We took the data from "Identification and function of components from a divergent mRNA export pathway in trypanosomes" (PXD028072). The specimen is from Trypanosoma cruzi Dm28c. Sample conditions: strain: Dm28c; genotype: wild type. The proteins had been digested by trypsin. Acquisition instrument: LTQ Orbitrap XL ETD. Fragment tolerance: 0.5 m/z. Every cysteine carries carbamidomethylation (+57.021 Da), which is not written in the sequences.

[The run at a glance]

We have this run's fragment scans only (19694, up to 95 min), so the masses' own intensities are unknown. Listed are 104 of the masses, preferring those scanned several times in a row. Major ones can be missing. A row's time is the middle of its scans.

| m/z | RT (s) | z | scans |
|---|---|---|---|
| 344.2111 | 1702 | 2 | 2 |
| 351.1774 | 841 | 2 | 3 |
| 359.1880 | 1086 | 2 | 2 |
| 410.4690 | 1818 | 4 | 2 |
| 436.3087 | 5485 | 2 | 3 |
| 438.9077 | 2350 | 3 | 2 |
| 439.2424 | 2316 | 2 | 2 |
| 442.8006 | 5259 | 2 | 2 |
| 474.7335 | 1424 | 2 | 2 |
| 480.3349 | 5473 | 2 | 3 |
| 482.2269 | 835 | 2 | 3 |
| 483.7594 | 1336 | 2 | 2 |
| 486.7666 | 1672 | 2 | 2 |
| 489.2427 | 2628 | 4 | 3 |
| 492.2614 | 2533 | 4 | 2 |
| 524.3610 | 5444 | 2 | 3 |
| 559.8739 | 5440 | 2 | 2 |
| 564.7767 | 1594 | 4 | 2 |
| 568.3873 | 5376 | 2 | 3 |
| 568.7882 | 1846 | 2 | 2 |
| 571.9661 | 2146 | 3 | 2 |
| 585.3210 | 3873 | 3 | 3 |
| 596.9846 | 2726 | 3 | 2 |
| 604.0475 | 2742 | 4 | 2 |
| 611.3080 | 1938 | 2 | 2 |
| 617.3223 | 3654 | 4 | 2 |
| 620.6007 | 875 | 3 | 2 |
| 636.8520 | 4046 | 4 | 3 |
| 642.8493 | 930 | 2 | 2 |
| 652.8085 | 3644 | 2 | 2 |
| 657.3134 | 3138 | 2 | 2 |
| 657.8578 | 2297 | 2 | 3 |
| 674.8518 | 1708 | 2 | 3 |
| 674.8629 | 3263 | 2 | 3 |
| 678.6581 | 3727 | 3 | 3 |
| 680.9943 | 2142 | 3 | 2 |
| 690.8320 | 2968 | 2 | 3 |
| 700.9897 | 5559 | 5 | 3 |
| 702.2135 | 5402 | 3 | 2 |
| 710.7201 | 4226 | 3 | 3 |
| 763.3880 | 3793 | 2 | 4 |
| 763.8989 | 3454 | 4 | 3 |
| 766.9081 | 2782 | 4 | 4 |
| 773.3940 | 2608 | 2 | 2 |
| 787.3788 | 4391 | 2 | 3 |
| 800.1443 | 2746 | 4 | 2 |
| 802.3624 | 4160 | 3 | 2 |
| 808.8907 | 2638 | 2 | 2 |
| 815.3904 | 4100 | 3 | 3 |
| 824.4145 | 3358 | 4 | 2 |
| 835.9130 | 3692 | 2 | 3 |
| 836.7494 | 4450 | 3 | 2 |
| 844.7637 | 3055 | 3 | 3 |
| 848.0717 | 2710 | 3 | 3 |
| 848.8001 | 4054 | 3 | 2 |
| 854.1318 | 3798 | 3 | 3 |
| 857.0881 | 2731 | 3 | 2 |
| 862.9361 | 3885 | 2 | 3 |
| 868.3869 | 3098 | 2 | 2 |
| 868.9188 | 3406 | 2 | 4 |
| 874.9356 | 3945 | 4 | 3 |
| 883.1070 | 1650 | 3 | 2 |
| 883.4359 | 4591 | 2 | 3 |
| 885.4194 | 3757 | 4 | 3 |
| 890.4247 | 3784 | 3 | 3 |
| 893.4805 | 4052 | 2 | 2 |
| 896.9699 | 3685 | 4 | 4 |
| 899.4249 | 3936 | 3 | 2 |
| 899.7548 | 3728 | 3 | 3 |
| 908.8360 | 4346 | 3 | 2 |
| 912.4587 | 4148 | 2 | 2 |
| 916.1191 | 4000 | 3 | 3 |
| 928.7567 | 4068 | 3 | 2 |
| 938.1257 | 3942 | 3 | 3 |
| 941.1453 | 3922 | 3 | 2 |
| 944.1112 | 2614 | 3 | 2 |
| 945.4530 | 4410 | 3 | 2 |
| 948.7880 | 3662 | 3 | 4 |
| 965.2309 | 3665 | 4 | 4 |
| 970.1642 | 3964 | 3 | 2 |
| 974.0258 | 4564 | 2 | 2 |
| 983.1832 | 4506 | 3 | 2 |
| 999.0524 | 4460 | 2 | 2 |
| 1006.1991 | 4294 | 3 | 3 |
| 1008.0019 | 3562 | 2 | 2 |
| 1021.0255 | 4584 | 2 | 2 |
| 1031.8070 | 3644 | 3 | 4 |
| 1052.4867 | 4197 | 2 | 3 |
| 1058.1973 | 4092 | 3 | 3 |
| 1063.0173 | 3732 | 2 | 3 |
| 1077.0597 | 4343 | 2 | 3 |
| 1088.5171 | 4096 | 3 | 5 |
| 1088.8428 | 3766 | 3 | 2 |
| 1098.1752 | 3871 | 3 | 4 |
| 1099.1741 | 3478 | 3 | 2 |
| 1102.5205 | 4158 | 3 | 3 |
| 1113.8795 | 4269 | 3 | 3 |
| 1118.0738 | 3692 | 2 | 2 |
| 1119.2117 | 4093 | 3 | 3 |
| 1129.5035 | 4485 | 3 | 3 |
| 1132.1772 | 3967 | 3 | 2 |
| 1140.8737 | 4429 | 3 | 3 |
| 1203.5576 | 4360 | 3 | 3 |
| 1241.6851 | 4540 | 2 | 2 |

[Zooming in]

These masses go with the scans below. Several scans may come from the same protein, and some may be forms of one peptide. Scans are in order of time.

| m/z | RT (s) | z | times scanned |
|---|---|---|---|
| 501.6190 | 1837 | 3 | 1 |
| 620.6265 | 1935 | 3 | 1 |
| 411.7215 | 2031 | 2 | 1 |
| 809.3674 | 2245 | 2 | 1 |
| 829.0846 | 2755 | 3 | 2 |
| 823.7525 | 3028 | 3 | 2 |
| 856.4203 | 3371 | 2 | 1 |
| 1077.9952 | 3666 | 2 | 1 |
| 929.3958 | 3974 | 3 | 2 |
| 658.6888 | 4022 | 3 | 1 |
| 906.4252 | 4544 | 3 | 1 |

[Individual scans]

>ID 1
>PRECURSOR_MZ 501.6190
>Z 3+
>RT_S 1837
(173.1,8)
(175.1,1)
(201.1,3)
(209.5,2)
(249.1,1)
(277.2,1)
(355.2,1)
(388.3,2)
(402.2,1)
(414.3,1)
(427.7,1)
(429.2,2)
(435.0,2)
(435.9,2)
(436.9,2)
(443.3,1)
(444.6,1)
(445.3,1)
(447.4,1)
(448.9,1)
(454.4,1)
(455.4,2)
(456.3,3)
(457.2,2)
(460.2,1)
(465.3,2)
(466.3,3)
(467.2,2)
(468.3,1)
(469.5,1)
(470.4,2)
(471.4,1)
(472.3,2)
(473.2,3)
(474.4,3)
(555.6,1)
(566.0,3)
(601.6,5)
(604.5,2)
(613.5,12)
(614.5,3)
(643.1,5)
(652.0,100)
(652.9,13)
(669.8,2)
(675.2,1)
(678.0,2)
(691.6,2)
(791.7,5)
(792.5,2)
Best candidate: SITALEQKEDIKK
Conf.: high, 95%
Source protein: 14-3-3 protein (TCDM_00612, V5C116)
Assignments: y9++ 566.0, y10++ 601.6, y11++ 652.0, b2+ 201.1, a2+ 173.1

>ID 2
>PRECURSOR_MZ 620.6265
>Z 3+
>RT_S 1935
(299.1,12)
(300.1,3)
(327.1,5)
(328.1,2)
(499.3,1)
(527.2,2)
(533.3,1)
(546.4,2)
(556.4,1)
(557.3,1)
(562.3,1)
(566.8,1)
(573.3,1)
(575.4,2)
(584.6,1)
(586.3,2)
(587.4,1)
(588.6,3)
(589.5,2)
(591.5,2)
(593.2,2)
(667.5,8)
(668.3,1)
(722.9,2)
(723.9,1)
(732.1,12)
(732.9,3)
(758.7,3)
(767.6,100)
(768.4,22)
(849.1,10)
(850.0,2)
Best candidate: YYAEIETNTEEQKNK
Conf.: high, 90%
Source protein: 14-3-3 protein (TCDM_00612, V5C116)
Assignments: y9++ 546.4, y11++ 667.5, y12++ 732.1, y13++ 767.6, y14++ 849.1, b2+ 327.1, y12-H2O++ 722.9, a2+ 299.1

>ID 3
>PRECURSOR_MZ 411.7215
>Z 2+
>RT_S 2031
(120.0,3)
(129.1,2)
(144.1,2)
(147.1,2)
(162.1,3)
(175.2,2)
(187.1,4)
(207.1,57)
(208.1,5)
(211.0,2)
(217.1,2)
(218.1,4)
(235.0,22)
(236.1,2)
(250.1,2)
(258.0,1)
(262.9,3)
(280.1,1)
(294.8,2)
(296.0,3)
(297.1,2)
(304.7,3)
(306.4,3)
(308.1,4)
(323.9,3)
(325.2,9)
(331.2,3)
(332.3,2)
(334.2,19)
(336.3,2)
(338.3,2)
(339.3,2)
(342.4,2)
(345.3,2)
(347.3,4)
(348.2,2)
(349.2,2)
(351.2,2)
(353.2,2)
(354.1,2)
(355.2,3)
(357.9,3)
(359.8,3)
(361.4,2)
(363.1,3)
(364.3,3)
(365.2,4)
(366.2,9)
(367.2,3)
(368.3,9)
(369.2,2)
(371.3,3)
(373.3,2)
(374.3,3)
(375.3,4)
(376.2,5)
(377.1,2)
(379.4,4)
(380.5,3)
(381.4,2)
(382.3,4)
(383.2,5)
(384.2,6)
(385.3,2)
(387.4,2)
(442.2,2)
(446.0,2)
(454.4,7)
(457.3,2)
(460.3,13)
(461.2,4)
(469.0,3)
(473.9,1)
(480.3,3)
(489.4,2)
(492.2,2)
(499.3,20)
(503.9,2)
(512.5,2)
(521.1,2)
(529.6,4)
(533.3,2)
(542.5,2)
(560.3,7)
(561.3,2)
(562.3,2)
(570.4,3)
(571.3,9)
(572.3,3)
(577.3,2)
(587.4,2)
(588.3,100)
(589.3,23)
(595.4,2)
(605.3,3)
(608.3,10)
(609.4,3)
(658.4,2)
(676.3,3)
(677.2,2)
Best candidate: SFQELAK
Conf.: very high, 99%
Source protein: Uncharacterized protein (TCDM_01030, V5DS51)
Assignments: y1+ 147.1, y2+ 218.1, y3+ 331.2, y4+ 460.3, y5+ 588.3, y6++ 368.3, b2+ 235.0, b3+ 363.1, b4+ 492.2, b5+ 605.3, b6+ 676.3, y5-H2O+ 570.4, y5-NH3+ 571.3, b6-H2O+ 658.4, a2+ 207.1, immonium F 120.0, y4+ isotope 461.2, y5-NH3+ isotope 572.3, y5+ isotope 589.3, b6+ isotope 677.2

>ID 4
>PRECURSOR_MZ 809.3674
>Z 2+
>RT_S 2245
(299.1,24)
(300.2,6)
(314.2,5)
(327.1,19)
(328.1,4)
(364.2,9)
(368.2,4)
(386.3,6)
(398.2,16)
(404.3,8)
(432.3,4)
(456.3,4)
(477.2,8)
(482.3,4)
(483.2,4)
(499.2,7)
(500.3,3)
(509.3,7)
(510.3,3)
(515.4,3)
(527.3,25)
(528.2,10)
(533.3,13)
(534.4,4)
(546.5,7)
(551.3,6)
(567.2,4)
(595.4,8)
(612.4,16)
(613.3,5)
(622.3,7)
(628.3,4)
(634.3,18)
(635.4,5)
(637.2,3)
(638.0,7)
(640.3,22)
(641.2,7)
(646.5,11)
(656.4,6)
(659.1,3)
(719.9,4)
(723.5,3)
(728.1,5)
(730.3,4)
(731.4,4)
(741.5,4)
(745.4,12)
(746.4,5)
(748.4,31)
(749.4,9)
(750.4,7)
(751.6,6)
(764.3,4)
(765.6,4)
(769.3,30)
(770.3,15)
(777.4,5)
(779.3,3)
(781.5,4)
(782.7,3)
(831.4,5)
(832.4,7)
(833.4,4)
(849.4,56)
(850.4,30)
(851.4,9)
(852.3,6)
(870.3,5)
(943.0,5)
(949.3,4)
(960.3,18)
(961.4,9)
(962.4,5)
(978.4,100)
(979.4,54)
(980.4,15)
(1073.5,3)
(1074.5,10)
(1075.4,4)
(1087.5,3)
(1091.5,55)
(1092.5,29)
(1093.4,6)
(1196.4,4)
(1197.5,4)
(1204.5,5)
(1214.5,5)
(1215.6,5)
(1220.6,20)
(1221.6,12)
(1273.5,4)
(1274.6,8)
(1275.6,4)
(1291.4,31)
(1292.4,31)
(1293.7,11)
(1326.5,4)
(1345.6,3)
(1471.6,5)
Best candidate: YYAEIETNTEEQK
Conf.: very high, 99%
Source protein: 14-3-3 protein (TCDM_00612, V5C116)
Assignments: y3+ 404.3, y4+ 533.3, y5+ 634.3, y6+ 748.4, y7+ 849.4, y8+ 978.4, y9+ 1091.5, y10+ 1220.6, y11+ 1291.4, y11++ 646.5, b2+ 327.1, b3+ 398.2, b4+ 527.3, b5+ 640.3, b6+ 769.3, b7+ 870.3, b10+ 1214.5, b12+ 1471.6, y3-H2O+ 386.3, y6-H2O+ 730.3, y7-H2O+ 831.4, y7-NH3+ 832.4, y8-H2O+ 960.3, y9-H2O+ 1073.5, y9-NH3+ 1074.5, y11-NH3+ 1274.6, b4-H2O+ 509.3, b5-H2O+ 622.3, b10-NH3+ 1197.5, b11-NH3+ 1326.5, a2+ 299.1, a4+ 499.2, a5+ 612.4, b4+ isotope 528.2, y4+ isotope 534.4, y5+ isotope 635.4, b5+ isotope 641.2, y6+ isotope 749.4, b6+ isotope 770.3, y7-NH3+ isotope 833.4, y7+ isotope 850.4, y8+ isotope 979.4, y9-NH3+ isotope 1075.4, y9+ isotope 1092.5, y10+ isotope 1221.6, y11-NH3+ isotope 1275.6, y11+ isotope 1292.4

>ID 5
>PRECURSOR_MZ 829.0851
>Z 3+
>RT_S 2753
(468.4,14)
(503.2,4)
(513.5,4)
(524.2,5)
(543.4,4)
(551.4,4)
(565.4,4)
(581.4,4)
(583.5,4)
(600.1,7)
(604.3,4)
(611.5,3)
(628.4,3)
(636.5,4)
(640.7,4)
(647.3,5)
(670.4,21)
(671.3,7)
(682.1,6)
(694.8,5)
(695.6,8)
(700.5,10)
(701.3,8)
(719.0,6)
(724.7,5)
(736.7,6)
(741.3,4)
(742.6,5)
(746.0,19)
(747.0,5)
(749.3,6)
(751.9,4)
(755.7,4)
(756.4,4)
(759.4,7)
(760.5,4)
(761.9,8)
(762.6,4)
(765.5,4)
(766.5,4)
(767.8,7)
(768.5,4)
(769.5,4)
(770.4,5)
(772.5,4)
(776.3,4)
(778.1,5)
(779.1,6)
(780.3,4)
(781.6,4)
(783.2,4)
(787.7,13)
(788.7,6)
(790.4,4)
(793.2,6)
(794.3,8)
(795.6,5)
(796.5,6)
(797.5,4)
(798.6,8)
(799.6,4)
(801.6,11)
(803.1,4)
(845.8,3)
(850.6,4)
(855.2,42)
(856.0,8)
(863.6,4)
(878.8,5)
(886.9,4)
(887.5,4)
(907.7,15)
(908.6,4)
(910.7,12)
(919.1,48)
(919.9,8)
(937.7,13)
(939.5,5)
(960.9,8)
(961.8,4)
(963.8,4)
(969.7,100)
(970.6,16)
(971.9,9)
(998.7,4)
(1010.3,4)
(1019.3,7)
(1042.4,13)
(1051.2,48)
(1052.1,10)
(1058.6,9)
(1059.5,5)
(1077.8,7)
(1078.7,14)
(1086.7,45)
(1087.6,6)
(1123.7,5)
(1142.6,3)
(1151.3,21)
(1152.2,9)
Best candidate: ALEAYTQAM(+15.99)QYNSSLKPTSPIR
Conf.: very high, 99%
Source protein: 14-3-3 protein (TCDM_00612, V5C116)
Assignments: y6+ 670.4, y13++ 746.0, y15++ 855.2, y16++ 919.1, y17++ 969.7, y19++ 1086.7, y20++ 1151.3, b14++ 787.7, y18++ or b19++ 1051.2, y6+ isotope 671.3

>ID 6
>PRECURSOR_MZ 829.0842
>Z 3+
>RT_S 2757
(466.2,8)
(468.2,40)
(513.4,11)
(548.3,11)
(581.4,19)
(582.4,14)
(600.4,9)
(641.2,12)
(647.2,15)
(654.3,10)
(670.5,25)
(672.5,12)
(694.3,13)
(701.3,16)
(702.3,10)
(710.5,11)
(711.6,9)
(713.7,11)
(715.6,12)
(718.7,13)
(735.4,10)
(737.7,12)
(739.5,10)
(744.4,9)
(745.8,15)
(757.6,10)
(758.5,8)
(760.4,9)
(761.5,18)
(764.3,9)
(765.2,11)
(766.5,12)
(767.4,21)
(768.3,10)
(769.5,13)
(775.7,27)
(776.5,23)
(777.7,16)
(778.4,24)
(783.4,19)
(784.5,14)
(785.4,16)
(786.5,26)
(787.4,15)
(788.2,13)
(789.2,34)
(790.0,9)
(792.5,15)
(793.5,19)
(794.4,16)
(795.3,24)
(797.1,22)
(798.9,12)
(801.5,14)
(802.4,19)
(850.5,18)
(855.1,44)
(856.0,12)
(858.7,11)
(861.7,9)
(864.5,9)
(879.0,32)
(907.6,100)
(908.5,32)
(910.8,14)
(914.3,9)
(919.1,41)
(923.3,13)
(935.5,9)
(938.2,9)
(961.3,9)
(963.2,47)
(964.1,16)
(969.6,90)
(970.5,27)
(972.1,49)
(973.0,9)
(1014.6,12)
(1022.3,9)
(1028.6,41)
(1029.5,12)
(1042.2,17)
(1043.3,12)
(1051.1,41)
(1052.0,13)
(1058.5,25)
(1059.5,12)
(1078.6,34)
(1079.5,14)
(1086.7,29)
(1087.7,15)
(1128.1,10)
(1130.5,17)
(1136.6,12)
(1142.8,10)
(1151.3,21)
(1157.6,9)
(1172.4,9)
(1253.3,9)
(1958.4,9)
The same precursor as scan 5 and at about the same time. Recurring here: that scan's y6+, y13++, y15++, y16++, y17++, y19++ and y20++.
Best candidate: ALEAYTQAM(+15.99)QYNSSLKPTSPIR
Conf.: high, 90%
Source protein: 14-3-3 protein (TCDM_00612, V5C116)
Assignments: y6+ 670.5, y11++ 600.4, y13++ 745.8, y15++ 855.1, y16++ 919.1, y17++ 969.6, y19++ 1086.7, y20++ 1151.3, b5+ 548.3, b13++ 744.4, b7-NH3+ 760.4, b19-H2O++ or y18-H2O++ 1042.2, y18++ or b19++ 1051.1

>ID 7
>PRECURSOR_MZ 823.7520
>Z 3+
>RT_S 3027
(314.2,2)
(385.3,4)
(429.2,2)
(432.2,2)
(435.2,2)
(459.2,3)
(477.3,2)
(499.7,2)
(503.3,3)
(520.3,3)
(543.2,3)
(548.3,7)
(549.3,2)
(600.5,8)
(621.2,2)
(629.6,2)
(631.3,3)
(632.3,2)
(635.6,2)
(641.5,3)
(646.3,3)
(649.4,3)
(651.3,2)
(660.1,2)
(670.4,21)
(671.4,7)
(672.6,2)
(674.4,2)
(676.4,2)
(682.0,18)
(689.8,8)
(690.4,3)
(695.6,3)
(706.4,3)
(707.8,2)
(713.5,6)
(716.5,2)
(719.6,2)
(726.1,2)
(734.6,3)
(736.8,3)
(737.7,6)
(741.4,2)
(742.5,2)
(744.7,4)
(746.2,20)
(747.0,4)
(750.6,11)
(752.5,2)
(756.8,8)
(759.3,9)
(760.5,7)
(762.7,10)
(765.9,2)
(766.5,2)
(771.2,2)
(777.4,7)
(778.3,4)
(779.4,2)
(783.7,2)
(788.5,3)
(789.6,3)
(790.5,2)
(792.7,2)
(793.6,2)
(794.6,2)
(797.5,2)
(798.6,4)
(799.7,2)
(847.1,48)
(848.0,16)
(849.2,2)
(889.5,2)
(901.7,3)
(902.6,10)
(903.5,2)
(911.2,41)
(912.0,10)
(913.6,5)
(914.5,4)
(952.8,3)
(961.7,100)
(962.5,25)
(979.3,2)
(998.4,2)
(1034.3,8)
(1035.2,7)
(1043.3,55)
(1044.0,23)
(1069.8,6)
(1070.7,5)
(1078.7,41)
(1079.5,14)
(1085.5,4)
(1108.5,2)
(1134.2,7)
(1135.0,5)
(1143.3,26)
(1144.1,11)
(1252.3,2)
Relative to scan 6, the neutral mass is about 16.00 Da lighter. Shared peaks include that scan's y6+ and y13++. Shifted by that mass, divided by the ion's charge: scan 6's y15++ to 847.1, y16++ to 911.2, y17++ to 961.7, y19++ to 1078.7, y20++ to 1143.3.
Best candidate: ALEAYTQAMQYNSSLKPTSPIR
Conf.: very high, 99%
Source protein: 14-3-3 protein (TCDM_00612, V5C116)
Assignments: y6+ 670.4, y10+ 1085.5, y12++ 682.0, y13++ 746.2, y15++ 847.1, y16++ 911.2, y17++ 961.7, y19++ 1078.7, y20++ 1143.3, y20+++ 762.7, b3+ 314.2, b7-H2O+ 759.3, y18++ or b19++ 1043.3, y6+ isotope 671.4

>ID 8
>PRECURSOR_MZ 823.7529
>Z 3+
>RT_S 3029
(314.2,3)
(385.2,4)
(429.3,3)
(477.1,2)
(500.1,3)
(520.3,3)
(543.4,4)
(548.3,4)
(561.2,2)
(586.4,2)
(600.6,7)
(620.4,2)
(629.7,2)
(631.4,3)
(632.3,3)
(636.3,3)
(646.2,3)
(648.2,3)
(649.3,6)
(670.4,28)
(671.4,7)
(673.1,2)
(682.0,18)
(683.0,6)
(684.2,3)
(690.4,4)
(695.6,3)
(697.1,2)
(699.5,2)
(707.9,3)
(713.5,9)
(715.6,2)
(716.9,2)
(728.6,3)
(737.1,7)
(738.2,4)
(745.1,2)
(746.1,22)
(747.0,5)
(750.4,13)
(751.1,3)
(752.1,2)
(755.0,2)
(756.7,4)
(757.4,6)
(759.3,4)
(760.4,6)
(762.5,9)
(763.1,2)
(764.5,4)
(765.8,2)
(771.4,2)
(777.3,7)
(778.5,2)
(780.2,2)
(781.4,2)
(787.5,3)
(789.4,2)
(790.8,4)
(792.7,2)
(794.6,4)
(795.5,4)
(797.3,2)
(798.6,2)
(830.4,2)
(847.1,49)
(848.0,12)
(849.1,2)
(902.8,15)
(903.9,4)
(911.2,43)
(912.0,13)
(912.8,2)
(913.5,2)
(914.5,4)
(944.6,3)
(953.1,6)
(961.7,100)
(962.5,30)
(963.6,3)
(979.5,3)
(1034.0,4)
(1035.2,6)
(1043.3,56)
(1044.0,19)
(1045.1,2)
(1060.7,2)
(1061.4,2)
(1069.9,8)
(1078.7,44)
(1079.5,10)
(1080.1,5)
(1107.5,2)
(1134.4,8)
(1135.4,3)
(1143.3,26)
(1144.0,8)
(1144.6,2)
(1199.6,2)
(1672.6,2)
The same precursor as scan 7 and at about the same time. Recurring here: that scan's y12++, y13++, y15++, y16++, y17++, y19++, y20++ and y20+++.
Best candidate: ALEAYTQAMQYNSSLKPTSPIR
Conf.: very high, 99%
Source protein: 14-3-3 protein (TCDM_00612, V5C116)
Assignments: y6+ 670.4, y12++ 682.0, y13++ 746.1, y15++ 847.1, y16++ 911.2, y17++ 961.7, y19++ 1078.7, y20++ 1143.3, y20+++ 762.5, b3+ 314.2, b5+ 548.3, b6+ 649.3, b7+ 777.3, b9+ 979.5, b10+ 1107.5, y7-NH3+ 781.4, y16-NH3++ 902.8, y19-H2O+++ 713.5, b7-H2O+ 759.3, b7-NH3+ 760.4, b8-H2O+ 830.4, y18++ or b19++ 1043.3, y19-H2O++ or y19-NH3++ 1069.9, y6+ isotope 671.4, b7+ isotope 778.5

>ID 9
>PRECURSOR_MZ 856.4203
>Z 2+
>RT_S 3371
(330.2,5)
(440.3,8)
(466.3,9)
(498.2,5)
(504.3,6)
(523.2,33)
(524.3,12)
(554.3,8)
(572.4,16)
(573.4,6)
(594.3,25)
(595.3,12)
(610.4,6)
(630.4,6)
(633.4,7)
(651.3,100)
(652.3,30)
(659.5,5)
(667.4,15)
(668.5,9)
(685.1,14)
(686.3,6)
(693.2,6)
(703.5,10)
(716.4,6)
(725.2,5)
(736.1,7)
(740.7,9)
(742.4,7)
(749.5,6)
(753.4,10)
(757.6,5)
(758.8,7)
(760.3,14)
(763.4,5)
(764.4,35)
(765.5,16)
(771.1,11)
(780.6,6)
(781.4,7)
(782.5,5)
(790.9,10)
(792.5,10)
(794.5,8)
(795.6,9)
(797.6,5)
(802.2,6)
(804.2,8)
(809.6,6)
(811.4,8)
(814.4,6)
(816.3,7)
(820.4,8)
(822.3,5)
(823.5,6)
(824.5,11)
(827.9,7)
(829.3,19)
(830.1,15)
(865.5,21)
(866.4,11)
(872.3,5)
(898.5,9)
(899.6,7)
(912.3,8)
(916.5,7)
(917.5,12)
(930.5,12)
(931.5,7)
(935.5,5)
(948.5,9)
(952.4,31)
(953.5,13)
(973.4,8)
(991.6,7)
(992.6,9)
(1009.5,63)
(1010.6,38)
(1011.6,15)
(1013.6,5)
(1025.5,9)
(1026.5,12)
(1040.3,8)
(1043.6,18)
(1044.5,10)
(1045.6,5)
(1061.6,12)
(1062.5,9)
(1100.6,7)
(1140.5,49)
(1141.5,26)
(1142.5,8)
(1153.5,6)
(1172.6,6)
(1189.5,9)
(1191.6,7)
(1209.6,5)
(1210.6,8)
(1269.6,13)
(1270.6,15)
Best candidate: LTDLEMGSTLGAGSFGR
Conf.: very high, 99%
Source protein: cAMP-dependent protein kinase catalytic subunit 2 (ECC02_001295, A0A7J6YFK8)
Assignments: y4+ 466.3, y5+ 523.2, y6+ 594.3, y7+ 651.3, y8+ 764.4, y9+ 865.5, y10+ 952.4, y11+ 1009.5, y12+ 1140.5, y13+ 1269.6, b3+ 330.2, b5+ 572.4, b6+ 703.5, b7+ 760.3, b9+ 948.5, b10+ 1061.6, b12+ 1189.5, y7-H2O+ 633.4, y10-NH3+ 935.5, b5-H2O+ 554.3, b7-H2O+ 742.4, b8-H2O+ 829.3, b10-H2O+ 1043.6, b11-H2O+ 1100.6, y5+ isotope 524.3, b5+ isotope 573.4, y6+ isotope 595.3, y7+ isotope 652.3, y8+ isotope 765.5, y9+ isotope 866.4, y10+ isotope 953.5, y11+ isotope 1010.6, b10-H2O+ isotope 1044.5, b10+ isotope 1062.5, y12+ isotope 1141.5

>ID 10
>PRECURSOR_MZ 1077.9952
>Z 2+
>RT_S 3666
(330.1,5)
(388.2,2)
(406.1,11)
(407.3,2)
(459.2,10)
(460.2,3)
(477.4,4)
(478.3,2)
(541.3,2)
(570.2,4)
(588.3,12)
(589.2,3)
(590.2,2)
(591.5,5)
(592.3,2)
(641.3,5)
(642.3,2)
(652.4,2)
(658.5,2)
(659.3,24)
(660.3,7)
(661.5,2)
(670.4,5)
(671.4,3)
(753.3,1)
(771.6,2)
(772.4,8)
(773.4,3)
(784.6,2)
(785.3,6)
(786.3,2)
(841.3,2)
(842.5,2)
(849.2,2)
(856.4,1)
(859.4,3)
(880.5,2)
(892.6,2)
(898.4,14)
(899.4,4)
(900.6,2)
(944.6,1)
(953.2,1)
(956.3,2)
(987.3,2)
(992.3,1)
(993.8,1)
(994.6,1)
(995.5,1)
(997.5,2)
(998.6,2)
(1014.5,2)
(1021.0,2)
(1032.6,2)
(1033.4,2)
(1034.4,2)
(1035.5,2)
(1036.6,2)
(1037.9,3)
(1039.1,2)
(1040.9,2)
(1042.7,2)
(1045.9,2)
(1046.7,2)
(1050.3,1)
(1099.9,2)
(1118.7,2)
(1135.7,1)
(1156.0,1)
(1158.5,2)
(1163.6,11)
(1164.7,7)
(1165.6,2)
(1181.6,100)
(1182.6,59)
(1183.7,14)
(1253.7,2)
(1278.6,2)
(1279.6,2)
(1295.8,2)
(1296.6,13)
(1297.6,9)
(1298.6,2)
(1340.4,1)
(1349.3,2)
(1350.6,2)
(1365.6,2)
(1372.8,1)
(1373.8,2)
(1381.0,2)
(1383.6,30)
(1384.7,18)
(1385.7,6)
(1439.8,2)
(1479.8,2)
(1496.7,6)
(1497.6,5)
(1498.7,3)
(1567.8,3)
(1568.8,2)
Best candidate: (-17.03)-QAFEEALSDPSVLDEEQHK
Conf.: very high, 99%
Source protein: 14-3-3 protein (TCDM_00612, V5C116)
Assignments: y4+ 541.3, y5+ 670.4, y6+ 785.3, y7+ 898.4, y8+ 997.5, y10+ 1181.6, y10++ 591.5, y11+ 1296.6, y12+ 1383.6, y13+ 1496.7, y14+ 1567.8, b3+ 330.1, b4+ 459.2, b5+ 588.3, b6+ 659.3, b7+ 772.4, b8+ 859.4, y5-H2O+ 652.4, y10-H2O+ 1163.6, b5-H2O+ 570.2, b6-H2O+ 641.3, b9-H2O+ 956.3, b4+ isotope 460.2, b5+ isotope 589.2, b6+ isotope 660.3, y5+ isotope 671.4, b7+ isotope 773.4, y6+ isotope 786.3, y7+ isotope 899.4, y10-H2O+ isotope 1164.7, y10+ isotope 1182.6, y11+ isotope 1297.6, y12+ isotope 1384.7, y13+ isotope 1497.6, y14+ isotope 1568.8

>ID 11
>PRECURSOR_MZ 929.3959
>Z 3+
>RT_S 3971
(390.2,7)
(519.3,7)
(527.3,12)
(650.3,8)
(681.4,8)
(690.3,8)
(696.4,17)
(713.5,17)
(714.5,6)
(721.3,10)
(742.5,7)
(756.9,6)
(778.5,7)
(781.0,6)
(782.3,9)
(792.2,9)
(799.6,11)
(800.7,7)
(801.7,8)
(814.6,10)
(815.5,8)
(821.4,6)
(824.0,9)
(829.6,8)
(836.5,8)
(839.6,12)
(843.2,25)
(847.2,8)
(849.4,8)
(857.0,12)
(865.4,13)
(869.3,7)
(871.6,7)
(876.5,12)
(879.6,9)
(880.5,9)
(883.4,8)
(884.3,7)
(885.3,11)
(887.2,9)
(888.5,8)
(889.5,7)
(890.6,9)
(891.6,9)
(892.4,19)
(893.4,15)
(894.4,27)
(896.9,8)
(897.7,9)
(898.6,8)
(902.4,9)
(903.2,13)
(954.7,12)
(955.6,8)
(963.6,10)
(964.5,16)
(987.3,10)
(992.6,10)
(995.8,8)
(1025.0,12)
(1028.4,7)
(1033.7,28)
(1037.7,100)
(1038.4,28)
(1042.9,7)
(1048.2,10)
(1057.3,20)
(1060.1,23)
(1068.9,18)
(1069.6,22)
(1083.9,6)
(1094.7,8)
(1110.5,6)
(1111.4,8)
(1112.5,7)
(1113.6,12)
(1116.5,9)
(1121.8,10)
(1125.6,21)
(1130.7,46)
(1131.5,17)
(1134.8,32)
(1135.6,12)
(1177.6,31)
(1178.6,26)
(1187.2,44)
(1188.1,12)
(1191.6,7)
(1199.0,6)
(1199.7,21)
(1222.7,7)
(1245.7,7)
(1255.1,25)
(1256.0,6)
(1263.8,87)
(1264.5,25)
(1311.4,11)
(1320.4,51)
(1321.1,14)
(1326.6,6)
Best candidate: DNLALWTEDAHPEGQDDGTAMEELE
Conf.: very high, 99%
Source protein: 14-3-3 protein (TCDM_00612, V5C116)
Assignments: y3+ 390.2, y4+ 519.3, y5+ 650.3, y6+ 721.3, y15++ 829.6, y19++ 1037.7, y20++ 1130.7, y21++ 1187.2, y22++ 1222.7, b5+ 527.3, b6+ 713.5, b7+ 814.6, b15++ 839.6, b16++ 896.9, b17++ 954.7, b19++ 1033.7, b20++ 1068.9, b21++ 1134.8, b22++ 1199.0, b23++ 1263.8, b24++ 1320.4, b10-H2O+ 1111.4, b20-H2O++ 1060.1, b21-H2O++ 1125.6, b6+ isotope 714.5

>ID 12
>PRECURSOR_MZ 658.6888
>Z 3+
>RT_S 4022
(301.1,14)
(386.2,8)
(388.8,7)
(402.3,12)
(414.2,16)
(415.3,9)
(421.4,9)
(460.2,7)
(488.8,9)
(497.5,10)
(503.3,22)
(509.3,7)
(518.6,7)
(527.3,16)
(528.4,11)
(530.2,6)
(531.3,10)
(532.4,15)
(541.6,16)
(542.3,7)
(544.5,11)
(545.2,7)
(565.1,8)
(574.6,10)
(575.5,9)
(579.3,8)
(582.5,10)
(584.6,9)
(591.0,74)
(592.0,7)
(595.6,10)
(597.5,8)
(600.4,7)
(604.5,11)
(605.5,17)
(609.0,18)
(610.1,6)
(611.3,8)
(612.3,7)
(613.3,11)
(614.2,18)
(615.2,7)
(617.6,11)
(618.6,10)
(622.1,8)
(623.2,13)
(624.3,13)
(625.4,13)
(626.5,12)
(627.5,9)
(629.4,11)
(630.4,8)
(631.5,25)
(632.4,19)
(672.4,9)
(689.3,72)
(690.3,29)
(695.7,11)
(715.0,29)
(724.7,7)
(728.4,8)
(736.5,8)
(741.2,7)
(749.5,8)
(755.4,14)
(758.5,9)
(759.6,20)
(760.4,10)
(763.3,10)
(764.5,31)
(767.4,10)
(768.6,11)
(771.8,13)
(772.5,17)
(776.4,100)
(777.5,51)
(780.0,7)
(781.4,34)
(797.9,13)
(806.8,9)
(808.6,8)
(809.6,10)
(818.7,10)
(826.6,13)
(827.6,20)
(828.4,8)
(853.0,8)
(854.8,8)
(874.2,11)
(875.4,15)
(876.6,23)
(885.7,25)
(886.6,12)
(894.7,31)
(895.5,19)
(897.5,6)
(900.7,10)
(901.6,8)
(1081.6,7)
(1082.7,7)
Best candidate: SVNILDLAATTVSGETVQR
Conf.: very high, 99%
Source protein: Double-strand-break repair protein rad21 (TCDM_08781, V5D7E1)
Assignments: y3+ 402.3, y4+ 503.3, y6+ 689.3, y7+ 776.4, y7++ 388.8, y8+ 875.4, y9++ 488.8, y15++ 781.4, y17++ 894.7, b3+ 301.1, b4+ 414.2, b5+ 527.3, b7+ 755.4, b9+ 897.5, b15++ 736.5, b18++ 900.7, y10-H2O++ 530.2, b5-H2O+ 509.3, b6-H2O+ 624.3, b11-H2O+ 1081.6, b12-H2O++ 591.0, a4+ 386.2, y6+ isotope 690.3, y7+ isotope 777.5

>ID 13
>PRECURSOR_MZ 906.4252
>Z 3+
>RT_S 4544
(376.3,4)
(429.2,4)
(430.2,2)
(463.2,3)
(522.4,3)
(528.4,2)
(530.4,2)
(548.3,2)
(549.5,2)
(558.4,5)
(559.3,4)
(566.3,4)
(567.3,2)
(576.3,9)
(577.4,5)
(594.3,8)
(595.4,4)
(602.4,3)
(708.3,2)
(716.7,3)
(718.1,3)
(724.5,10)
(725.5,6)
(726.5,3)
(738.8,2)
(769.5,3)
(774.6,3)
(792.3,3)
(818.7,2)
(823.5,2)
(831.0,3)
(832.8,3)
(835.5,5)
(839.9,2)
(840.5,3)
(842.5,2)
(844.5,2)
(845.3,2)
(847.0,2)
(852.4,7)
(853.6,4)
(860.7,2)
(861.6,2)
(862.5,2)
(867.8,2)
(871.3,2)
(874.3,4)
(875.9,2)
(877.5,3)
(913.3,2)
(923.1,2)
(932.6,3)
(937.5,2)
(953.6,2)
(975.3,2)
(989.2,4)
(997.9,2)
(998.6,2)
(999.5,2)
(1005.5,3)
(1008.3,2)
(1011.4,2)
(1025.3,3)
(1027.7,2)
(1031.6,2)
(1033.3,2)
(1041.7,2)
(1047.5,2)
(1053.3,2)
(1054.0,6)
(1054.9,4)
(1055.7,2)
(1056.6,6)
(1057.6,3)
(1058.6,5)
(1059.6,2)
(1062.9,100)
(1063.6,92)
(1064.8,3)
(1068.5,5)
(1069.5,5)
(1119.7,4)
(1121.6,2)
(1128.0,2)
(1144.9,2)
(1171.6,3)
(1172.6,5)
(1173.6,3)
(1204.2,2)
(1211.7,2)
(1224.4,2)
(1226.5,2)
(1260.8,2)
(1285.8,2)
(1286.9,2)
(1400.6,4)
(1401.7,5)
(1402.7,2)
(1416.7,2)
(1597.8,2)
Best candidate: YTESIPGM(+15.99)YNNFLDGFQPVSFFK
Conf.: high, 90%
Source protein: Uncharacterized protein (TCDM_01030, V5DS51)
Assignments: y4+ 528.4, y6+ 724.5, y7+ 852.4, y9+ 1056.6, y10+ 1171.6, y18++ 1062.9, b5+ 594.3, b9+ 1058.6, b10+ 1172.6, b4-H2O+ 463.2, b5-H2O+ 576.3, b8-H2O+ 877.5, b5+ isotope 595.4, y6+ isotope 725.5, y7+ isotope 853.6, y9+ isotope 1057.6, b9+ isotope 1059.6, b10+ isotope 1173.6

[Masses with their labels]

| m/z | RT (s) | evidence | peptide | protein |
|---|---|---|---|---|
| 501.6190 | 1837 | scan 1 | SITALEQKEDIKK | 14-3-3 protein (V5C116) |
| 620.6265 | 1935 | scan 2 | YYAEIETNTEEQKNK | 14-3-3 protein (V5C116) |
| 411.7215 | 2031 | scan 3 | SFQELAK | Uncharacterized protein (V5DS51) |
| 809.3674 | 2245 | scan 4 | YYAEIETNTEEQK | 14-3-3 protein (V5C116) |
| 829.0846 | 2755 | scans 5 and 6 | ALEAYTQAM(+15.99)QYNSSLKPTSPIR | 14-3-3 protein (V5C116) |
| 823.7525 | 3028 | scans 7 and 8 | ALEAYTQAMQYNSSLKPTSPIR | 14-3-3 protein (V5C116) |
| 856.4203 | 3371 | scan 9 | LTDLEMGSTLGAGSFGR | cAMP-dependent protein kinase catalytic subunit 2 (A0A7J6YFK8) |
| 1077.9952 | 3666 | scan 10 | (-17.03)-QAFEEALSDPSVLDEEQHK | 14-3-3 protein (V5C116) |
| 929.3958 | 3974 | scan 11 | DNLALWTEDAHPEGQDDGTAMEELE | 14-3-3 protein (V5C116) |
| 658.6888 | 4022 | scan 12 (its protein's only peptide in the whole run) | SVNILDLAATTVSGETVQR | Double-strand-break repair protein rad21 (V5D7E1) (rests on one peptide) |
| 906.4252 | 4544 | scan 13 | YTESIPGM(+15.99)YNNFLDGFQPVSFFK | Uncharacterized protein (V5DS51) |

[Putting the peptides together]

- Scans 1, 2, 4, 5, 6, 7, 8, 10 and 11: 6 peptides of 14-3-3 protein (TCDM_00612, V5C116). These scans cover residues 68-80, 136-172, 199-217 and 228-252 of its 252 residues.
- Scans 3 and 13: 2 peptides of Uncharacterized protein (TCDM_01030, V5DS51). These scans cover residues 75-81 and 138-160 of its 355 residues.